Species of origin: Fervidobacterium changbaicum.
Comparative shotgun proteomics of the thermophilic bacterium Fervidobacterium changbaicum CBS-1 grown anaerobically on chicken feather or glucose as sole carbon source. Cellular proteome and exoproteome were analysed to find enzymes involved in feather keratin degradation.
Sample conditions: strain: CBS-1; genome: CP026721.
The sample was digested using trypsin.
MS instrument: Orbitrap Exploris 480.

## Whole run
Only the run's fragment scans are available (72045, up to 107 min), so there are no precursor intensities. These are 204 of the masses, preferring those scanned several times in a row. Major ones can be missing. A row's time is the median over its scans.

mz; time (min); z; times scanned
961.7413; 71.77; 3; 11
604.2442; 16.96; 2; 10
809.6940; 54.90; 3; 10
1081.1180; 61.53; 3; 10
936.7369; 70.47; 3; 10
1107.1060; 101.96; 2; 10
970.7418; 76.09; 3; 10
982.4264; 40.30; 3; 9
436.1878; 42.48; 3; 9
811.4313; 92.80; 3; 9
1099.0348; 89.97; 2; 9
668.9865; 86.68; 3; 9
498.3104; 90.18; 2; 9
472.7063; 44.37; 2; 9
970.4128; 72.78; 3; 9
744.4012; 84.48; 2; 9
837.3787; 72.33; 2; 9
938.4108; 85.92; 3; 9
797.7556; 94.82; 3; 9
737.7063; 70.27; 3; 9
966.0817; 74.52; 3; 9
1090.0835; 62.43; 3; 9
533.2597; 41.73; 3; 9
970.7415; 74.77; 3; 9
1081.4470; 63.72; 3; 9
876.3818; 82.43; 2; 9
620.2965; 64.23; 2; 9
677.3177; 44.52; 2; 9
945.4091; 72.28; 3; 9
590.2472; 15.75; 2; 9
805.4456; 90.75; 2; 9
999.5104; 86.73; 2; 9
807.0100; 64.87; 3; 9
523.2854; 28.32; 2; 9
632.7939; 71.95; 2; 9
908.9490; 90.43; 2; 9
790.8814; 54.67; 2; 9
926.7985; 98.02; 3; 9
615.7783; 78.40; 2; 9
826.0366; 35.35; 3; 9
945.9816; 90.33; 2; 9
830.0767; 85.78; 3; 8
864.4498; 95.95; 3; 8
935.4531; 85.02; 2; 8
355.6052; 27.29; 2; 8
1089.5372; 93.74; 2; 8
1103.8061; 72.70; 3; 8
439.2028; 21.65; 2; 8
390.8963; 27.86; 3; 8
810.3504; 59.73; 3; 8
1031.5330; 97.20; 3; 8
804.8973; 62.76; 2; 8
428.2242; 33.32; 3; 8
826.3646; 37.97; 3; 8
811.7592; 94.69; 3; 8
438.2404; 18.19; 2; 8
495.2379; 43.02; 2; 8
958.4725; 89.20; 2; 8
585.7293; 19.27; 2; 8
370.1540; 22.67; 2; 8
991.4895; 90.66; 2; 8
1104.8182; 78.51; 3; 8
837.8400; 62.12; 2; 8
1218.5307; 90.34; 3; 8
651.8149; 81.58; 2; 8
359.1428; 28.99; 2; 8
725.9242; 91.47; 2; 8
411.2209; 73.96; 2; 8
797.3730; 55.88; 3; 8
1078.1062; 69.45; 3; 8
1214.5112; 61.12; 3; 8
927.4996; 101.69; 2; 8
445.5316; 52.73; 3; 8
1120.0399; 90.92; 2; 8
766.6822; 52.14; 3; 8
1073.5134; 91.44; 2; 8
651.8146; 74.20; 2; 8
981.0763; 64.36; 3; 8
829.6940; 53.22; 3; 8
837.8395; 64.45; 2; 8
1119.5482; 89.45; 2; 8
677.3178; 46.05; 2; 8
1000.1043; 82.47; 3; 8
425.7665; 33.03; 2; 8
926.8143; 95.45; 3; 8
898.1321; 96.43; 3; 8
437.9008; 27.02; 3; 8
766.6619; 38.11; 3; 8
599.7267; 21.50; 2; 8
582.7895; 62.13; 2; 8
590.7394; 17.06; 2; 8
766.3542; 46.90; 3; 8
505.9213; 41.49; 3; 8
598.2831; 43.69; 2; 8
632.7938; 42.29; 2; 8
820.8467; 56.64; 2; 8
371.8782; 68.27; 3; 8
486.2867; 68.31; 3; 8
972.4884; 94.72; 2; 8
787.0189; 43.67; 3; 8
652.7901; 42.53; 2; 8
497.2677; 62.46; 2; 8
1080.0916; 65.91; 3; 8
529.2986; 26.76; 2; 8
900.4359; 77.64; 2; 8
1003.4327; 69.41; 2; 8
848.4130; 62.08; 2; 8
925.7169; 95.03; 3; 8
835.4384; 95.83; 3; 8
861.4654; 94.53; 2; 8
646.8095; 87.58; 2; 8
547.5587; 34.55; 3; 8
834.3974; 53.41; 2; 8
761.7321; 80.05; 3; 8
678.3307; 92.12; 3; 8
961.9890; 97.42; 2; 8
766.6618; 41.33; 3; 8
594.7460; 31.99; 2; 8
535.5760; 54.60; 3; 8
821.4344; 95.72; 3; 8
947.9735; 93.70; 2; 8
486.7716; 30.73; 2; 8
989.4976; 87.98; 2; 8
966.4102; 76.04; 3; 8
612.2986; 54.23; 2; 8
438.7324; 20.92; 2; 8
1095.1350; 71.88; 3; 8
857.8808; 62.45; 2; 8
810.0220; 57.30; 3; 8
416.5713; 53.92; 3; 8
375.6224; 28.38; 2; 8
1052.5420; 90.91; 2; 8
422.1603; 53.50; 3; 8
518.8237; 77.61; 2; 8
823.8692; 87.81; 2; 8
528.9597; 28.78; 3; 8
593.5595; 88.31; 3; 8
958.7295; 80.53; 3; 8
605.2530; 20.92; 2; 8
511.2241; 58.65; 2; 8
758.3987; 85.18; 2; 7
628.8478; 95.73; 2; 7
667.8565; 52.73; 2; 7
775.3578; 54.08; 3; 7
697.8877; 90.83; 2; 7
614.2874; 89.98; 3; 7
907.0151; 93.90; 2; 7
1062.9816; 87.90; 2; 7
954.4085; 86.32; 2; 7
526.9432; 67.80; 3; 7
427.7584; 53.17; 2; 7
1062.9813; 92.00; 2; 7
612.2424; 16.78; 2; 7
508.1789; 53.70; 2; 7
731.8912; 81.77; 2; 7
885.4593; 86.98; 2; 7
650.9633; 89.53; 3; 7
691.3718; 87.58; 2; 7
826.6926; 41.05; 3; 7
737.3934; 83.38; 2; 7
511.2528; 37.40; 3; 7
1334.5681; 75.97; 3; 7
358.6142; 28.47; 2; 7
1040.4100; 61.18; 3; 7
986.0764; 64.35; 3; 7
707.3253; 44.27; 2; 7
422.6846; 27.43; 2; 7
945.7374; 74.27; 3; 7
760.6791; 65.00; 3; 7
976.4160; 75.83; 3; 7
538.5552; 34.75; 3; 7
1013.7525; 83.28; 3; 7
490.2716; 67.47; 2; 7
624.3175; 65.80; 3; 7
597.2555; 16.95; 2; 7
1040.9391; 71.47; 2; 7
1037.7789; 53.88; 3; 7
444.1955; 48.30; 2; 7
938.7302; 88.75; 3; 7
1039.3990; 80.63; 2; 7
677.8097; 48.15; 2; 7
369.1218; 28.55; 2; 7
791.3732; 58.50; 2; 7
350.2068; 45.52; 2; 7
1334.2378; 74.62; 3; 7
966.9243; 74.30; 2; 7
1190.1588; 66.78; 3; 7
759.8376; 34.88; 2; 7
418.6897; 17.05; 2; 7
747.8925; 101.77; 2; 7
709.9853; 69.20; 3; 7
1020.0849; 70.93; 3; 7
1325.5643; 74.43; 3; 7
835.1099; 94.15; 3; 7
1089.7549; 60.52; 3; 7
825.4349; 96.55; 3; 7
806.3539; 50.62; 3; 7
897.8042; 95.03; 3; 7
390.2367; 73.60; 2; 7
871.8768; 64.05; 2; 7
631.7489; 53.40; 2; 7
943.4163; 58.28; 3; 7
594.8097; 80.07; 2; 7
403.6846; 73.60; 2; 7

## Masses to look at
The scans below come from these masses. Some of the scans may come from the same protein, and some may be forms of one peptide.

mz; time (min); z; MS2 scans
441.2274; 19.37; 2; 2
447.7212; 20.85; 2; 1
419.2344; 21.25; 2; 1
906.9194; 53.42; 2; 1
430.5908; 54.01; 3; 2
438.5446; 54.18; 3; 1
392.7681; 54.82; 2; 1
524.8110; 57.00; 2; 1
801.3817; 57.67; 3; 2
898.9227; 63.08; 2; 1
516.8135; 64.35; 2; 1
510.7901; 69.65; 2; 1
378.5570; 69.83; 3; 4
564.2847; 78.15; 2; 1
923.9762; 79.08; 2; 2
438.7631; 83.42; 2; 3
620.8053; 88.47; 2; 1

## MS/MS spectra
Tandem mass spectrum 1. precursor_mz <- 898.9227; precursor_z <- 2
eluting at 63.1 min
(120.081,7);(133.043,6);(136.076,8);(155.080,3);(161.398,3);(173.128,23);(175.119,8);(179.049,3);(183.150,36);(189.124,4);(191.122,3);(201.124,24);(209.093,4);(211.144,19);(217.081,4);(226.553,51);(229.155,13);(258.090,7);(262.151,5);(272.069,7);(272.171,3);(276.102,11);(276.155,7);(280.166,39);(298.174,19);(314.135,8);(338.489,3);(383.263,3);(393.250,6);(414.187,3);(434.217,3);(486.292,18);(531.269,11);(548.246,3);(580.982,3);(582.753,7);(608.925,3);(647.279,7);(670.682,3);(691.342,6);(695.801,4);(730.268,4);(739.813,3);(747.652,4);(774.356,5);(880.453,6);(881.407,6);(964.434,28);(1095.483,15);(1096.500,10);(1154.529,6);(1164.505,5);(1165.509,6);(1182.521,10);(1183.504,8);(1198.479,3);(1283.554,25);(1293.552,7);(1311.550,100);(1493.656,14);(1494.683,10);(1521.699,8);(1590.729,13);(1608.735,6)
Leading candidate: IYREETGDMSEPISIG, 90%
Source protein: Dipeptidase PepV (CBS1_03645, A0ABX5QR39)
Fragment matches: 136.076 (immonium Y), 189.124 (y2), 276.155 (y3), 280.166 (internal-PIS-H2O), 298.174 (internal-PIS), 314.135 (internal-SEP), 486.292 (y5), 548.246 (b9^2+), 582.753 (b10-H2O^2+), 647.279 (b11-H2O^2+), 691.342 (b5), 695.801 (b12-H2O^2+), 964.434 (b8), 1095.483 (b9), 1164.505 (b10-H2O), 1165.509 (b10-H2O M+1), 1182.521 (b10), 1283.554 (a11), 1293.552 (b11-H2O), 1311.550 (b11), 1521.699 (b13), 1590.729 (b14-H2O), 1608.735 (b14)

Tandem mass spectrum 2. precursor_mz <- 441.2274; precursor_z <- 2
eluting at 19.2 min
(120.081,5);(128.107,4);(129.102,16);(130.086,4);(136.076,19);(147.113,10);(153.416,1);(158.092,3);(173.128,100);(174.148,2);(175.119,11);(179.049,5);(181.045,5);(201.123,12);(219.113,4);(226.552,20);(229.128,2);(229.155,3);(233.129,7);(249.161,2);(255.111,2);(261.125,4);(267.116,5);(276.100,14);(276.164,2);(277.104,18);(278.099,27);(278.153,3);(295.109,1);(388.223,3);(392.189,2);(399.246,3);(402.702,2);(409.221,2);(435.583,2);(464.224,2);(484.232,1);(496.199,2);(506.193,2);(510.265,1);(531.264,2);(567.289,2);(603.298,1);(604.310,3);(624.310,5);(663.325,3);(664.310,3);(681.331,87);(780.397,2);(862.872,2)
Leading candidate: SIGGGTYAR, 99%
Source protein: Dipeptidase PepV (CBS1_03645, A0ABX5QR39)
Fragment matches: 136.076 (immonium Y), 158.092 (y1-NH3), 173.128 (a2), 175.119 (y1), 201.123 (b2), 229.128 (y2-NH3), 392.189 (y3-NH3), 409.221 (y3), 510.265 (y4), 567.289 (y5), 624.310 (y6), 663.325 (y7-H2O), 664.310 (y7-NH3), 681.331 (y7)

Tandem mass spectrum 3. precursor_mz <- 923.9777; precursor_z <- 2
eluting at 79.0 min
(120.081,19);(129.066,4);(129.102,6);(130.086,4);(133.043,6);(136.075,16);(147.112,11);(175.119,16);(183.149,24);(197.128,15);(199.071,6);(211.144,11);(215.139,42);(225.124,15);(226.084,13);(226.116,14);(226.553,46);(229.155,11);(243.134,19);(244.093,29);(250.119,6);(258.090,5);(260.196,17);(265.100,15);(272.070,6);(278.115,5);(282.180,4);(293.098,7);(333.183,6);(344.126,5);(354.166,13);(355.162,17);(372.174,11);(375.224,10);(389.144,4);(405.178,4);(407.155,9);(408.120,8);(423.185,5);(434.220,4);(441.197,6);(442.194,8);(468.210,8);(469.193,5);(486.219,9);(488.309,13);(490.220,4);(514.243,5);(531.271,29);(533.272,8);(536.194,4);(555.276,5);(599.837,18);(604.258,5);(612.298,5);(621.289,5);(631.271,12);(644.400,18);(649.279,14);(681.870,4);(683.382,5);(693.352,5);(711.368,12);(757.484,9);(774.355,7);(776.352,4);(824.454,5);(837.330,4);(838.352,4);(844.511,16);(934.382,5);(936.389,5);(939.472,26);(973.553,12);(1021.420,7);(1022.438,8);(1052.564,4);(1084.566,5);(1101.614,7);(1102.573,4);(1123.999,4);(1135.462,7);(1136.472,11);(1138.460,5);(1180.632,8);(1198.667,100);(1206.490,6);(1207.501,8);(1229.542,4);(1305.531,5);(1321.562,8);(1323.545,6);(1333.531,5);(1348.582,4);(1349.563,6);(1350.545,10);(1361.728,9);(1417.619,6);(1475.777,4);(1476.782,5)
Leading candidate: EIENYPQESLGVIDIK, 99%
Source protein: Pyridoxal 5'-phosphate synthase subunit PdxT (pdxT, A0ABX5QT82)
Fragment matches: 129.102 (y1-H2O), 130.086 (y1-NH3), 136.075 (immonium Y), 147.112 (y1), 215.139 (a2), 225.124 (b2-H2O), 243.134 (b2), 260.196 (y2), 354.166 (b3-H2O), 355.162 (internal-PQE), 372.174 (b3), 375.224 (y3), 389.144 (internal-ENY-H2O), 407.155 (internal-ENY), 442.194 (internal-PQES), 468.210 (b4-H2O), 469.193 (b4-NH3), 486.219 (b4), 488.309 (y4), 555.276 (internal-PQESL), 599.837 (y11^2+), 612.298 (internal-PQESLG), 621.289 (a5), 631.271 (b5-H2O), 644.400 (y6), 649.279 (b5), 757.484 (y7), 844.511 (y8), 973.553 (y9), 1101.614 (y10), 1198.667 (y11), 1361.728 (y12), 1475.777 (y13), 1476.782 (y13 M+1)

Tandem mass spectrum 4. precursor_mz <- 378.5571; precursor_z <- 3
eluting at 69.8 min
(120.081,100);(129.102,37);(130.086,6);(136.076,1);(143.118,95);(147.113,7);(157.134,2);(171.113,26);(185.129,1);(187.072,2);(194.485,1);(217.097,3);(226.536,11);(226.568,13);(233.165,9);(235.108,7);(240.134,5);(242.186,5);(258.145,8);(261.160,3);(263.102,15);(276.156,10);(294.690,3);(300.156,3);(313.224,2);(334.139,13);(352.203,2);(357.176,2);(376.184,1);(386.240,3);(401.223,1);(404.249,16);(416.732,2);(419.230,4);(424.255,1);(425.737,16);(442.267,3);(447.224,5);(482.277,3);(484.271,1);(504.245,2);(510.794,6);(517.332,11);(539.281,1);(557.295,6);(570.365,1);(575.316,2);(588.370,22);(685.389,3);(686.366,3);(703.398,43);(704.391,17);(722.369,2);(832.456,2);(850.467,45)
Leading candidate: IGLFDALKEK, 99%
Source protein: Pyridoxal 5'-phosphate synthase subunit PdxT (pdxT, A0ABX5QT82)
Fragment matches: 120.081 (immonium F), 129.102 (y1-H2O), 130.086 (y1-NH3), 143.118 (a2), 147.113 (y1), 157.134 (internal-AL-CO), 171.113 (b2), 185.129 (internal-AL), 187.072 (internal-DA), 233.165 (internal-LF-CO), 235.108 (internal-FD-CO), 242.186 (internal-LK), 258.145 (y2-H2O), 261.160 (internal-LF), 263.102 (internal-FD), 276.156 (y2), 294.690 (y5^2+), 300.156 (internal-DAL), 313.224 (internal-ALK), 334.139 (internal-FDA), 352.203 (y6^2+), 376.184 (internal-LFD), 386.240 (y3-H2O), 404.249 (y3), 416.732 (y7-H2O^2+), 425.737 (y7^2+), 442.267 (internal-ALKE), 447.224 (internal-LFDA), 482.277 (y8^2+), 510.794 (y9^2+), 517.332 (y4), 570.365 (y5-H2O), 588.370 (y5), 685.389 (y6-H2O), 686.366 (y6-NH3), 703.398 (y6), 832.456 (y7-H2O), 850.467 (y7)

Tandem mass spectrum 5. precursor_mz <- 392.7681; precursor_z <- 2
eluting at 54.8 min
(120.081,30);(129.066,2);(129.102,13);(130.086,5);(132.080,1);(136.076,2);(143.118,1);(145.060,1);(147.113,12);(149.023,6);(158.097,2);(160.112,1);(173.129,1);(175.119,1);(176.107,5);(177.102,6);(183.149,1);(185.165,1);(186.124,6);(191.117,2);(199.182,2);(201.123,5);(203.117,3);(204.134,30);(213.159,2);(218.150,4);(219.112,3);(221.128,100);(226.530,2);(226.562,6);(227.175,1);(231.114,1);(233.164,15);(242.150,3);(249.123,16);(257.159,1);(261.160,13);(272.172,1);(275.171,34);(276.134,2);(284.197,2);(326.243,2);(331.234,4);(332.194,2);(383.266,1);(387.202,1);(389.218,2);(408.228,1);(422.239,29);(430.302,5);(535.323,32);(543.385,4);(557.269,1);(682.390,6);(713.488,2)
Leading candidate: AGLIVLAK, 90%
Source protein: Pyridoxal 5'-phosphate synthase subunit PdxT (pdxT, A0ABX5QT82)
Fragment matches: 129.066 (b2), 129.102 (y1-H2O), 130.086 (y1-NH3), 147.113 (y1), 201.123 (y2-NH3), 218.150 (y2), 242.150 (b3), 331.234 (y3), 430.302 (y4), 543.385 (y5), 713.488 (y7)

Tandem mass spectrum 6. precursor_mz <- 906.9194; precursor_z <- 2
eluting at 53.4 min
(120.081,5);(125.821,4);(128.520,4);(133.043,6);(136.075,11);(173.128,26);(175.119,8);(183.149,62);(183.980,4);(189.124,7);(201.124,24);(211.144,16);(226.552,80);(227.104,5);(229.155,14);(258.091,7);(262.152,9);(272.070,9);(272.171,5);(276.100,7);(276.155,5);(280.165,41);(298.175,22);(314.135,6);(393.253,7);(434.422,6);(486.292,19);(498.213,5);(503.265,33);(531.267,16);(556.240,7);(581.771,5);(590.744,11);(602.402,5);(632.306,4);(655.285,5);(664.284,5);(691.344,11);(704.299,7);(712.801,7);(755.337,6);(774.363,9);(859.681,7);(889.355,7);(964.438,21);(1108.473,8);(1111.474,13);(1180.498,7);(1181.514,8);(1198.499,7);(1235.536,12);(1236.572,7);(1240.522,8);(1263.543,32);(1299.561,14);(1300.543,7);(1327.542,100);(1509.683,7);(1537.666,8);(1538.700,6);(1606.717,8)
Against scan 1, the neutral mass is about 15.99 Da heavier. Recurring here: scan 1's b5, b8, y2, y3 and y5. Moved by the same mass, divided by the ion's charge: that scan's b9 to 1111.474, b9^2+ to 556.240, b10 to 1198.499, b11 to 1327.542, b13 to 1537.666.
Leading candidate: IYREETGDM(ox)SEPISIG, 99%
Source protein: Dipeptidase PepV (CBS1_03645, A0ABX5QR39)
Fragment matches: 136.075 (immonium Y), 189.124 (y2), 276.155 (y3), 280.165 (internal-PIS-H2O), 298.175 (internal-PIS), 314.135 (internal-SEP), 486.292 (y5), 556.240 (b9^2+), 590.744 (b10-H2O^2+), 664.284 (b11^2+), 691.344 (b5), 704.299 (b12-NH3^2+), 712.801 (b12^2+), 774.363 (b6-H2O), 964.438 (b8), 1111.474 (b9), 1180.498 (b10-H2O), 1198.499 (b10), 1263.543 (b11-CH4SO), 1327.542 (b11), 1509.683 (a13), 1537.666 (b13), 1606.717 (b14-H2O)

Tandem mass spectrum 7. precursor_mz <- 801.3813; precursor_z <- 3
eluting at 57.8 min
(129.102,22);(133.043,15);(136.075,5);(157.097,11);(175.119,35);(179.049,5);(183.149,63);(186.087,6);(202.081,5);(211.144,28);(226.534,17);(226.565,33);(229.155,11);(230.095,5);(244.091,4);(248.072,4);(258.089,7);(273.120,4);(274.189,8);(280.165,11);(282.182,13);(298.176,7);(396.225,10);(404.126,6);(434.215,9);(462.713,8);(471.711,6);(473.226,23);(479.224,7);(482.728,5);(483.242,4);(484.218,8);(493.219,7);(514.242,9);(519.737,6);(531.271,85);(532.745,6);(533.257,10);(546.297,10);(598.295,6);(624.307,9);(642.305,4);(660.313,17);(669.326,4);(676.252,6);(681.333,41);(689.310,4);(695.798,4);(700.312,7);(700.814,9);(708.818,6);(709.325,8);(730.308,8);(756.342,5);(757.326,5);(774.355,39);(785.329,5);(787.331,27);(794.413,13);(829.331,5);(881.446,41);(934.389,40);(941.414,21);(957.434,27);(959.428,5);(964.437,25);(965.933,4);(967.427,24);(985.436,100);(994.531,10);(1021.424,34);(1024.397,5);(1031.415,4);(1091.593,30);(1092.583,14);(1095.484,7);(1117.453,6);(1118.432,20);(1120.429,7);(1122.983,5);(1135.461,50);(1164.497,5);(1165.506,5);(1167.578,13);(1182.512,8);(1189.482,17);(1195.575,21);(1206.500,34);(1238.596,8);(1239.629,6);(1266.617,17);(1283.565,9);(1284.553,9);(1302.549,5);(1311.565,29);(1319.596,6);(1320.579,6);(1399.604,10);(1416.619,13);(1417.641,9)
Compared with scan 1, this peptide measures about 605.29 Da heavier. Recurring here: scan 1's b8, b9, b10 and b11. Shifted by that mass: that scan's y2 to 794.413 (y8 here), y3 to 881.446 (y9 here), y5 to 1091.593 (y11 here).
Leading candidate: IYREETGDMSEPISIGGGTYAR, 99%
Source protein: Dipeptidase PepV (CBS1_03645, A0ABX5QR39)
Fragment matches: 136.075 (immonium Y), 175.119 (y1), 273.120 (internal-GGGT), 280.165 (internal-PIS-H2O), 298.176 (internal-PIS), 482.728 (b8^2+), 546.297 (y11^2+), 624.307 (y6), 681.333 (y7), 695.798 (b12-H2O^2+), 794.413 (y8), 881.446 (y9), 964.437 (b8), 985.436 (y19^2+), 994.531 (y10), 1091.593 (y11), 1095.484 (b9), 1164.497 (b10-H2O), 1165.506 (b10-NH3), 1182.512 (b10), 1283.565 (a11), 1311.565 (b11)

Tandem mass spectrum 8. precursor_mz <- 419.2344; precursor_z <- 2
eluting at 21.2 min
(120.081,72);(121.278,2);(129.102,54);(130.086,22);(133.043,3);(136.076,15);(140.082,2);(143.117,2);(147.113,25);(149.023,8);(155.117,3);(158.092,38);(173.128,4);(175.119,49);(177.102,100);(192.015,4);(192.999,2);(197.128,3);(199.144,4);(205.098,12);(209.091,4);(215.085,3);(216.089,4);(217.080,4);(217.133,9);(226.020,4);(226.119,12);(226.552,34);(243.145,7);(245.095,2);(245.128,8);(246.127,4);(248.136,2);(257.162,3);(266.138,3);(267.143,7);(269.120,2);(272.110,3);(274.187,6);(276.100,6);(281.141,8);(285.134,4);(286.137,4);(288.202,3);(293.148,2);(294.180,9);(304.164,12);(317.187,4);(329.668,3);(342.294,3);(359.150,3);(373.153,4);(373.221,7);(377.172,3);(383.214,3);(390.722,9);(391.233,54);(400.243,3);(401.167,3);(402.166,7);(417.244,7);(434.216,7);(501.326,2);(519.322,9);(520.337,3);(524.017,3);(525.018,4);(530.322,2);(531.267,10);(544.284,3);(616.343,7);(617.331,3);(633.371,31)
Leading candidate: GFNKPFK, 99%
Source protein: Pyridoxal 5'-phosphate synthase subunit PdxT (pdxT, A0ABX5QT82)
Fragment matches: 120.081 (immonium F), 129.102 (y1-H2O), 130.086 (y1-NH3), 147.113 (y1), 177.102 (a2), 205.098 (b2), 217.133 (internal-PF-CO), 243.145 (internal-NK), 245.128 (internal-PF), 294.180 (y2), 317.187 (y5^2+), 373.221 (y3-H2O), 390.722 (y6^2+), 391.233 (y3), 519.322 (y4), 544.284 (b5), 616.343 (y5-NH3), 633.371 (y5)

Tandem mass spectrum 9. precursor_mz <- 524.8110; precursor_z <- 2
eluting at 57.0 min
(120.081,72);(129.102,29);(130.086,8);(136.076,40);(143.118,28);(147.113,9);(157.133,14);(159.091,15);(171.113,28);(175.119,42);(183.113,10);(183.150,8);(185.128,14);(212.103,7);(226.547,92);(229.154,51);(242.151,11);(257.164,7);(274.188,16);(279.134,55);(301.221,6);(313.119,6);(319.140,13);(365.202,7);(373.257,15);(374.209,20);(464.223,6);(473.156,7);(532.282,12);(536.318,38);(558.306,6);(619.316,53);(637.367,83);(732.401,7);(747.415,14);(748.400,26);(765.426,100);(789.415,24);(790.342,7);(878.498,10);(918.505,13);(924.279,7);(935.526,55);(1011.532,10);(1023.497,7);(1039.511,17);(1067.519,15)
Leading candidate: LGIQTYVVR, 99%
Source protein: Pyridoxal 5'-phosphate synthase subunit PdxT (pdxT, A0ABX5QT82)
Fragment matches: 136.076 (immonium Y), 143.118 (a2), 171.113 (b2), 175.119 (y1), 242.151 (internal-IQ), 257.164 (y2-NH3), 274.188 (y2), 373.257 (y3), 374.209 (y6-H2O^2+), 536.318 (y4), 637.367 (y5), 747.415 (y6-H2O), 748.400 (y6-NH3), 765.426 (y6), 878.498 (y7), 918.505 (y8-NH3), 935.526 (y8)

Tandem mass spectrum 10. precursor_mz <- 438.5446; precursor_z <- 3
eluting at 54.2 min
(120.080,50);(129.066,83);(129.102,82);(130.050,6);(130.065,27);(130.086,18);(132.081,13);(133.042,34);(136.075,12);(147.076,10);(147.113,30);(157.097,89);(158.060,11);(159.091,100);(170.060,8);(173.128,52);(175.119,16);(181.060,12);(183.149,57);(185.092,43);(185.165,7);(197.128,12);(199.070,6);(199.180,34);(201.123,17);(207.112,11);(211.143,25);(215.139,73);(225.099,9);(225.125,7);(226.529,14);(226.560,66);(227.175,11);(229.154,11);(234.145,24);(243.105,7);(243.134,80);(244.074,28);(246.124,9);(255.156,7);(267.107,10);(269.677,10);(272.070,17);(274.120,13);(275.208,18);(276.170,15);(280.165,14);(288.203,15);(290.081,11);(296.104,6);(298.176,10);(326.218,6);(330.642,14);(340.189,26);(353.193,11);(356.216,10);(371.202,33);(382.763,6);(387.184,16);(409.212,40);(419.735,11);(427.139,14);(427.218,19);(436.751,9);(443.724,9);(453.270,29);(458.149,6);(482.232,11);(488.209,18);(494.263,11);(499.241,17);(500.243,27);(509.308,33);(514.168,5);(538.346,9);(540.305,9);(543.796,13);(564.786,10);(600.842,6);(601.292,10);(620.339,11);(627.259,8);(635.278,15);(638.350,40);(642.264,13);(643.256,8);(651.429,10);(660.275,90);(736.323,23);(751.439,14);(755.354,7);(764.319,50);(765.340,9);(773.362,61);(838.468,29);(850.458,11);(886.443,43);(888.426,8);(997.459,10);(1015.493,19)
Leading candidate: EC(cam)WSLESFKK, 98%
Source protein: Dipeptidase PepV (CBS1_03645, A0ABX5QR39)
Fragment matches: 120.080 (immonium F), 129.102 (y1-H2O), 130.086 (y1-NH3), 133.042 (immonium C(cam)), 147.113 (y1), 159.091 (immonium W), 255.156 (y4^2+), 272.070 (b2-H2O), 275.208 (y2), 290.081 (b2), 419.735 (y7^2+), 458.149 (b3-H2O), 509.308 (y4), 620.339 (y5-H2O), 638.350 (y5), 751.439 (y6), 838.468 (y7)

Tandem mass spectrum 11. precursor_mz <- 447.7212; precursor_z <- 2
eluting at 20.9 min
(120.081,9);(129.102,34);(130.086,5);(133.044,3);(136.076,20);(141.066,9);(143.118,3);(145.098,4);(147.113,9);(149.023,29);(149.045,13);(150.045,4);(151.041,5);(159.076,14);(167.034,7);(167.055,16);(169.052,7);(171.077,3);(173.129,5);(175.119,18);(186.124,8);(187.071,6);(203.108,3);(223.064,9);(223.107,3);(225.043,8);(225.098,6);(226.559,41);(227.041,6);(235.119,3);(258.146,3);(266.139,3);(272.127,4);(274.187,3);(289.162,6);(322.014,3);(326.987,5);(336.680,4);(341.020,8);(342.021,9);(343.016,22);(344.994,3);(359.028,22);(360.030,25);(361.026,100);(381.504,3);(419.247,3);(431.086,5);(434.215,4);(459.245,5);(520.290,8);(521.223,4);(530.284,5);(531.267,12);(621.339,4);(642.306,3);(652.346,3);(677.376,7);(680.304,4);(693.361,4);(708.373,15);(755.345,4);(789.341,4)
Leading candidate: GESTTMIR, 80%; something unlisted, 20%
Source protein: Pyridoxal 5'-phosphate synthase subunit PdxT (pdxT, A0ABX5QT82), if the peptide is right
Fragment matches: 159.076 (a2), 175.119 (y1), 187.071 (b2), 419.247 (y3), 520.290 (y4), 621.339 (y5), 708.373 (y6)

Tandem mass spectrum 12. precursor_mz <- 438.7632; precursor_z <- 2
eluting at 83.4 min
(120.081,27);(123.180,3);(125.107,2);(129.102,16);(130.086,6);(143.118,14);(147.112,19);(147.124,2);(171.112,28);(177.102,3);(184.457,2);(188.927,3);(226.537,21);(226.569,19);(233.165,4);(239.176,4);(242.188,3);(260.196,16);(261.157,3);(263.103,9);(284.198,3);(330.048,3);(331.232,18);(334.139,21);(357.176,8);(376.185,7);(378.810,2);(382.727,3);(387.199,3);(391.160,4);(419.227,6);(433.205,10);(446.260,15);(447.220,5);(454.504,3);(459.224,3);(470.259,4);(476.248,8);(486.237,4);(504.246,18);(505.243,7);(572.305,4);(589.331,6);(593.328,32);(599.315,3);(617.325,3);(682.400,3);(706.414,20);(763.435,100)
Compared with scan 4, the neutral mass is about 257.14 Da lighter. The peaks in common include scan 4's b2 and y1. Shifted by that mass: scan 4's y4 to 260.196 (y2 here), y5 to 331.232 (y3 here), y6 to 446.260 (y4 here), y7 to 593.328 (y5 here).
Leading candidate: IGLFDALK, 99%
Source protein: Pyridoxal 5'-phosphate synthase subunit PdxT (pdxT, A0ABX5QT82)
Fragment matches: 120.081 (immonium F), 129.102 (y1-H2O), 130.086 (y1-NH3), 143.118 (a2), 147.112 (y1), 171.112 (b2), 233.165 (internal-LF-CO), 242.188 (y2-H2O), 260.196 (y2), 261.157 (internal-LF), 263.103 (internal-FD), 284.198 (b3), 331.232 (y3), 334.139 (internal-FDA), 376.185 (internal-LFD), 433.205 (internal-GLFD), 446.260 (y4), 447.220 (internal-LFDA), 589.331 (a6), 593.328 (y5), 599.315 (b6-H2O), 617.325 (b6), 706.414 (y6), 763.435 (y7)

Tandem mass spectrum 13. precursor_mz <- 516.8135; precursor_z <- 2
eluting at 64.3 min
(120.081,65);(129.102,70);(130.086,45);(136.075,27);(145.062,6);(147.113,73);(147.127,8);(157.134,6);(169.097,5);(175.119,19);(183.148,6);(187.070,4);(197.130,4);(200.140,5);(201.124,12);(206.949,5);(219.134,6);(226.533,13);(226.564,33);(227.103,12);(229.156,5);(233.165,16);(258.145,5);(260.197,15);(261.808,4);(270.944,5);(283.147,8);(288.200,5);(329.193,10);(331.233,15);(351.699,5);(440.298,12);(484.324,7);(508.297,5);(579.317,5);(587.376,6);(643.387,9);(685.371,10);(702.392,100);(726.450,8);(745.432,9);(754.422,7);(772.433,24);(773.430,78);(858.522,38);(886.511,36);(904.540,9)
Compared with scan 12, this peptide measures about 156.10 Da heavier. The peaks in common include that scan's y1, y2 and y3. Shifted by that mass: that scan's b3 to 440.298 (b4 here), b6 to 773.430 (b7 here).
Leading candidate: RIGLFDALK, 98%
Source protein: Pyridoxal 5'-phosphate synthase subunit PdxT (pdxT, A0ABX5QT82)
Fragment matches: 120.081 (immonium F), 129.102 (y1-H2O), 130.086 (y1-NH3), 147.113 (y1), 187.070 (internal-DA), 260.197 (y2), 331.233 (y3), 351.699 (b6^2+), 440.298 (b4), 508.297 (p-NH3^2+), 685.371 (b6-NH3), 702.392 (b6), 745.432 (a7), 773.430 (b7), 858.522 (a8), 886.511 (b8)

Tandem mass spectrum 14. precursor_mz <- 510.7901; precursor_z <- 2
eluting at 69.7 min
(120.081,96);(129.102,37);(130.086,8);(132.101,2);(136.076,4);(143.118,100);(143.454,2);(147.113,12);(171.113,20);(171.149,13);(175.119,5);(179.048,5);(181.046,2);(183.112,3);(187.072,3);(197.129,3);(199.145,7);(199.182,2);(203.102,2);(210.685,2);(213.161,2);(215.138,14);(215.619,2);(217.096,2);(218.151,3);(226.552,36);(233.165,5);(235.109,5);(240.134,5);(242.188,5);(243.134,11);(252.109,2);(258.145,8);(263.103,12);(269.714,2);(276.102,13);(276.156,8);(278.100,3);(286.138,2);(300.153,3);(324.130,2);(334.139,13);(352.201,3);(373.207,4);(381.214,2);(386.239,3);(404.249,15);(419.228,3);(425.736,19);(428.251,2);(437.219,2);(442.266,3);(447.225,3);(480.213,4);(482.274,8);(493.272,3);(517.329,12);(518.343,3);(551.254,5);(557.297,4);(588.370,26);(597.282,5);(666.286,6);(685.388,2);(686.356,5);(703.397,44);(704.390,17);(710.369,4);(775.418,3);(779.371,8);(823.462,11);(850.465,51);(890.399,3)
Compared with scan 4, the neutral mass is about 113.08 Da lighter. The peaks in common include scan 4's y3, y4, y5, y6, y6^2+, y7, y7^2+ and y8^2+.
Leading candidate: GLFDALKEK, 99%
Source protein: Pyridoxal 5'-phosphate synthase subunit PdxT (pdxT, A0ABX5QT82)
Fragment matches: 120.081 (immonium F), 129.102 (y1-H2O), 130.086 (y1-NH3), 143.118 (a2), 147.113 (y1), 171.113 (b2), 187.072 (internal-DA), 235.109 (internal-FD-CO), 242.188 (internal-LK), 258.145 (y2-H2O), 263.103 (internal-FD), 276.156 (y2), 300.153 (internal-DAL), 334.139 (internal-FDA), 352.201 (y6^2+), 386.239 (y3-H2O), 404.249 (y3), 425.736 (y7^2+), 428.251 (internal-DALK), 442.266 (internal-ALKE), 447.225 (internal-LFDA), 482.274 (y8^2+), 517.329 (y4), 588.370 (y5), 685.388 (y6-H2O), 703.397 (y6), 850.465 (y7)

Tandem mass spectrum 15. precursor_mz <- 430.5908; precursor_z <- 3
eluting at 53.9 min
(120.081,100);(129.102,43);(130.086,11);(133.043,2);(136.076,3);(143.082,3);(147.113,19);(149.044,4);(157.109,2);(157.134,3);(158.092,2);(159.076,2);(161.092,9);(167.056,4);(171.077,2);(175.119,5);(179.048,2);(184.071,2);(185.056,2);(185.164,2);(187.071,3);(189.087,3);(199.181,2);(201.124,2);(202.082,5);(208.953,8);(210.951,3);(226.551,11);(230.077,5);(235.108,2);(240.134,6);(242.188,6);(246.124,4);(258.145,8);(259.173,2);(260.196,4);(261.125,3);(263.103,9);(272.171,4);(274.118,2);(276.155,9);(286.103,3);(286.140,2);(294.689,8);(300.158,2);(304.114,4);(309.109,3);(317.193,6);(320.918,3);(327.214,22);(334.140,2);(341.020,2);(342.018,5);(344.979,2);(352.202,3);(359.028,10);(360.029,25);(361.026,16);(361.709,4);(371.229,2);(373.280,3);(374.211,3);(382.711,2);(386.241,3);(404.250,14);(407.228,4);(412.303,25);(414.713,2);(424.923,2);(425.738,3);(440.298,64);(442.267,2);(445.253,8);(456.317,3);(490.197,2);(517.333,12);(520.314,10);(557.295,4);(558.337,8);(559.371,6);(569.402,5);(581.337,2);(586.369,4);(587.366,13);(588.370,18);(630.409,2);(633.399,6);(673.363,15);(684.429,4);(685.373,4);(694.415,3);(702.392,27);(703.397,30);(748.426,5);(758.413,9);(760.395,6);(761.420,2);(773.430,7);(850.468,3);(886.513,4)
Relative to scan 4, this peptide measures about 156.10 Da heavier. Shared peaks include scan 4's y3, y4, y5, y5^2+, y6, y6^2+, y7 and y7^2+. Shifted by that mass: that scan's b2 to 327.214 (b3 here).
Leading candidate: RIGLFDALKEK, 99%
Source protein: Pyridoxal 5'-phosphate synthase subunit PdxT (pdxT, A0ABX5QT82)
Fragment matches: 120.081 (immonium F), 129.102 (y1-H2O), 130.086 (y1-NH3), 147.113 (y1), 159.076 (internal-DA-CO), 187.071 (internal-DA), 235.108 (internal-FD-CO), 242.188 (internal-LK), 258.145 (y2-H2O), 259.173 (y4^2+), 263.103 (internal-FD), 276.155 (y2), 294.689 (y5^2+), 300.158 (internal-DAL), 327.214 (b3), 334.140 (internal-FDA), 352.202 (y6^2+), 371.229 (internal-LKE), 386.241 (y3-H2O), 404.250 (y3), 412.303 (a4), 425.738 (y7^2+), 440.298 (b4), 442.267 (internal-ALKE), 517.333 (y4), 559.371 (a5), 587.366 (b5), 588.370 (y5), 702.392 (b6), 703.397 (y6), 773.430 (b7), 850.468 (y7), 886.513 (b8)

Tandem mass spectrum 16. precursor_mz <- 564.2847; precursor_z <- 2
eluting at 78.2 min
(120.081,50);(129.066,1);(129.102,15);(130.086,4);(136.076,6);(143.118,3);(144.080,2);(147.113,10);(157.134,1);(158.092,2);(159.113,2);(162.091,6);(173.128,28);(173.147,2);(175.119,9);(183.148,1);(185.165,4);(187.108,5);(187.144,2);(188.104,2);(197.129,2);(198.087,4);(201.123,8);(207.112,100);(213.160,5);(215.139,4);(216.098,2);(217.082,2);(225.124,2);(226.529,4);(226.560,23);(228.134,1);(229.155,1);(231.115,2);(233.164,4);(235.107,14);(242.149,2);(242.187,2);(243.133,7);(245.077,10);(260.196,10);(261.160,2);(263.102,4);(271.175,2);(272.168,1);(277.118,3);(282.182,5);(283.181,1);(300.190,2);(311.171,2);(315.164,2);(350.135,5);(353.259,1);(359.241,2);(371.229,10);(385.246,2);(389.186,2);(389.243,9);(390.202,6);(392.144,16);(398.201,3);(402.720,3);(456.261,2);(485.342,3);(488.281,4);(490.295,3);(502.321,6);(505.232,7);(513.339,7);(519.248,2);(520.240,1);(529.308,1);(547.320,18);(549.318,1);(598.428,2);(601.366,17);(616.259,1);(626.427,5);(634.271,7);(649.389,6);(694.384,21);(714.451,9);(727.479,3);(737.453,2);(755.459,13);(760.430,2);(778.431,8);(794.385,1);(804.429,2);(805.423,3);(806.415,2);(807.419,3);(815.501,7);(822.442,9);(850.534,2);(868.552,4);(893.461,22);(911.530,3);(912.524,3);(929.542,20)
Leading candidate: SFDEFIEIK, 99%
Source protein: Pyridoxal 5'-phosphate synthase subunit PdxT (pdxT, A0ABX5QT82)
Fragment matches: 120.081 (immonium F), 129.102 (y1-H2O), 130.086 (y1-NH3), 147.113 (y1), 207.112 (a2), 235.107 (b2), 242.187 (y2-H2O), 260.196 (y2), 350.135 (b3), 371.229 (y3-H2O), 389.243 (y3), 390.202 (internal-EFI), 392.144 (internal-FDE), 502.321 (y4), 505.232 (internal-DEFI), 649.389 (y5), 760.430 (y6-H2O), 778.431 (y6), 893.461 (y7)

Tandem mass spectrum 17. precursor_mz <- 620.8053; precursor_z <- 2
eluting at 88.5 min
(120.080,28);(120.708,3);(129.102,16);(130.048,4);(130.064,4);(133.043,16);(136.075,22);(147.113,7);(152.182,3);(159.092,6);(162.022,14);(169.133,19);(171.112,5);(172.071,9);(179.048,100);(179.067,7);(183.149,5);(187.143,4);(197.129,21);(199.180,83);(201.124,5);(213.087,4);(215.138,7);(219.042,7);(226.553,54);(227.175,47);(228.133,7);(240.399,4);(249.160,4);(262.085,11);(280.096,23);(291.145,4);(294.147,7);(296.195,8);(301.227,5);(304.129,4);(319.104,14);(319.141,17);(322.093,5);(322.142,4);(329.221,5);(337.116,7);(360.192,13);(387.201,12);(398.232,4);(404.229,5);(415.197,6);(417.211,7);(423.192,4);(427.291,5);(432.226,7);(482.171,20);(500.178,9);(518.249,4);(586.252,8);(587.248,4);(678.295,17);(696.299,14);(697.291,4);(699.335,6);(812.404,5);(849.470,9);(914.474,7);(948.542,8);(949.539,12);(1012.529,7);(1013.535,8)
Leading candidate: ILNGFPVYGTC(cam), 99%
Source protein: Pyridoxal 5'-phosphate synthase subunit PdxT (pdxT, A0ABX5QT82)
Fragment matches: 120.080 (immonium F), 133.043 (immonium C(cam)), 136.075 (immonium Y), 169.133 (internal-PV-CO), 172.071 (internal-NG), 179.048 (y1), 197.129 (internal-PV), 199.180 (a2), 227.175 (b2), 228.133 (internal-LN), 262.085 (y2-H2O), 280.096 (y2), 319.104 (y3-H2O), 319.141 (internal-NGF), 337.116 (y3), 360.192 (internal-PVY), 417.211 (internal-PVYG), 432.226 (internal-LNGF), 482.171 (y4-H2O), 500.178 (y4), 678.295 (y6-H2O), 696.299 (y6)

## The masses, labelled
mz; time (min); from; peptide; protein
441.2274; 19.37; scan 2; SIGGGTYAR; Dipeptidase PepV (A0ABX5QR39)
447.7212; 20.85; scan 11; GESTTMIR (uncertain); pdxT, if the peptide is right
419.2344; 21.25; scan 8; GFNKPFK; pdxT
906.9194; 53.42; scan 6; IYREETGDM(ox)SEPISIG; Dipeptidase PepV (A0ABX5QR39)
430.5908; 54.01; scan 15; RIGLFDALKEK; pdxT
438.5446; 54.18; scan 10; EC(cam)WSLESFKK; Dipeptidase PepV (A0ABX5QR39)
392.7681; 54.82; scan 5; AGLIVLAK; pdxT
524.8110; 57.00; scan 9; LGIQTYVVR; pdxT
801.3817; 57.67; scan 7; IYREETGDMSEPISIGGGTYAR; Dipeptidase PepV (A0ABX5QR39)
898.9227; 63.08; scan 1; IYREETGDMSEPISIG; Dipeptidase PepV (A0ABX5QR39)
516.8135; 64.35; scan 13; RIGLFDALK; pdxT
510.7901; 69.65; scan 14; GLFDALKEK; pdxT
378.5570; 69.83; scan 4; IGLFDALKEK; pdxT
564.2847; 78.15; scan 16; SFDEFIEIK; pdxT
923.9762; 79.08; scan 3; EIENYPQESLGVIDIK; pdxT
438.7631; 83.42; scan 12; IGLFDALK; pdxT
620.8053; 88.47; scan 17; ILNGFPVYGTC(cam); pdxT

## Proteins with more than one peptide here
- Scans 1, 2, 6, 7 and 10: 4 peptides of Dipeptidase PepV (CBS1_03645, A0ABX5QR39). These scans cover residues 394-415 and 439-448 of its 463 residues.
- Scans 3, 4, 5, 8, 9, 12, 13, 14, 15, 16 and 17: 11 peptides of Pyridoxal 5'-phosphate synthase subunit PdxT (pdxT, A0ABX5QT82). These scans cover residues 22-30, 57-102 and 114-129 of its 191 residues. Scan 11 may belong here too.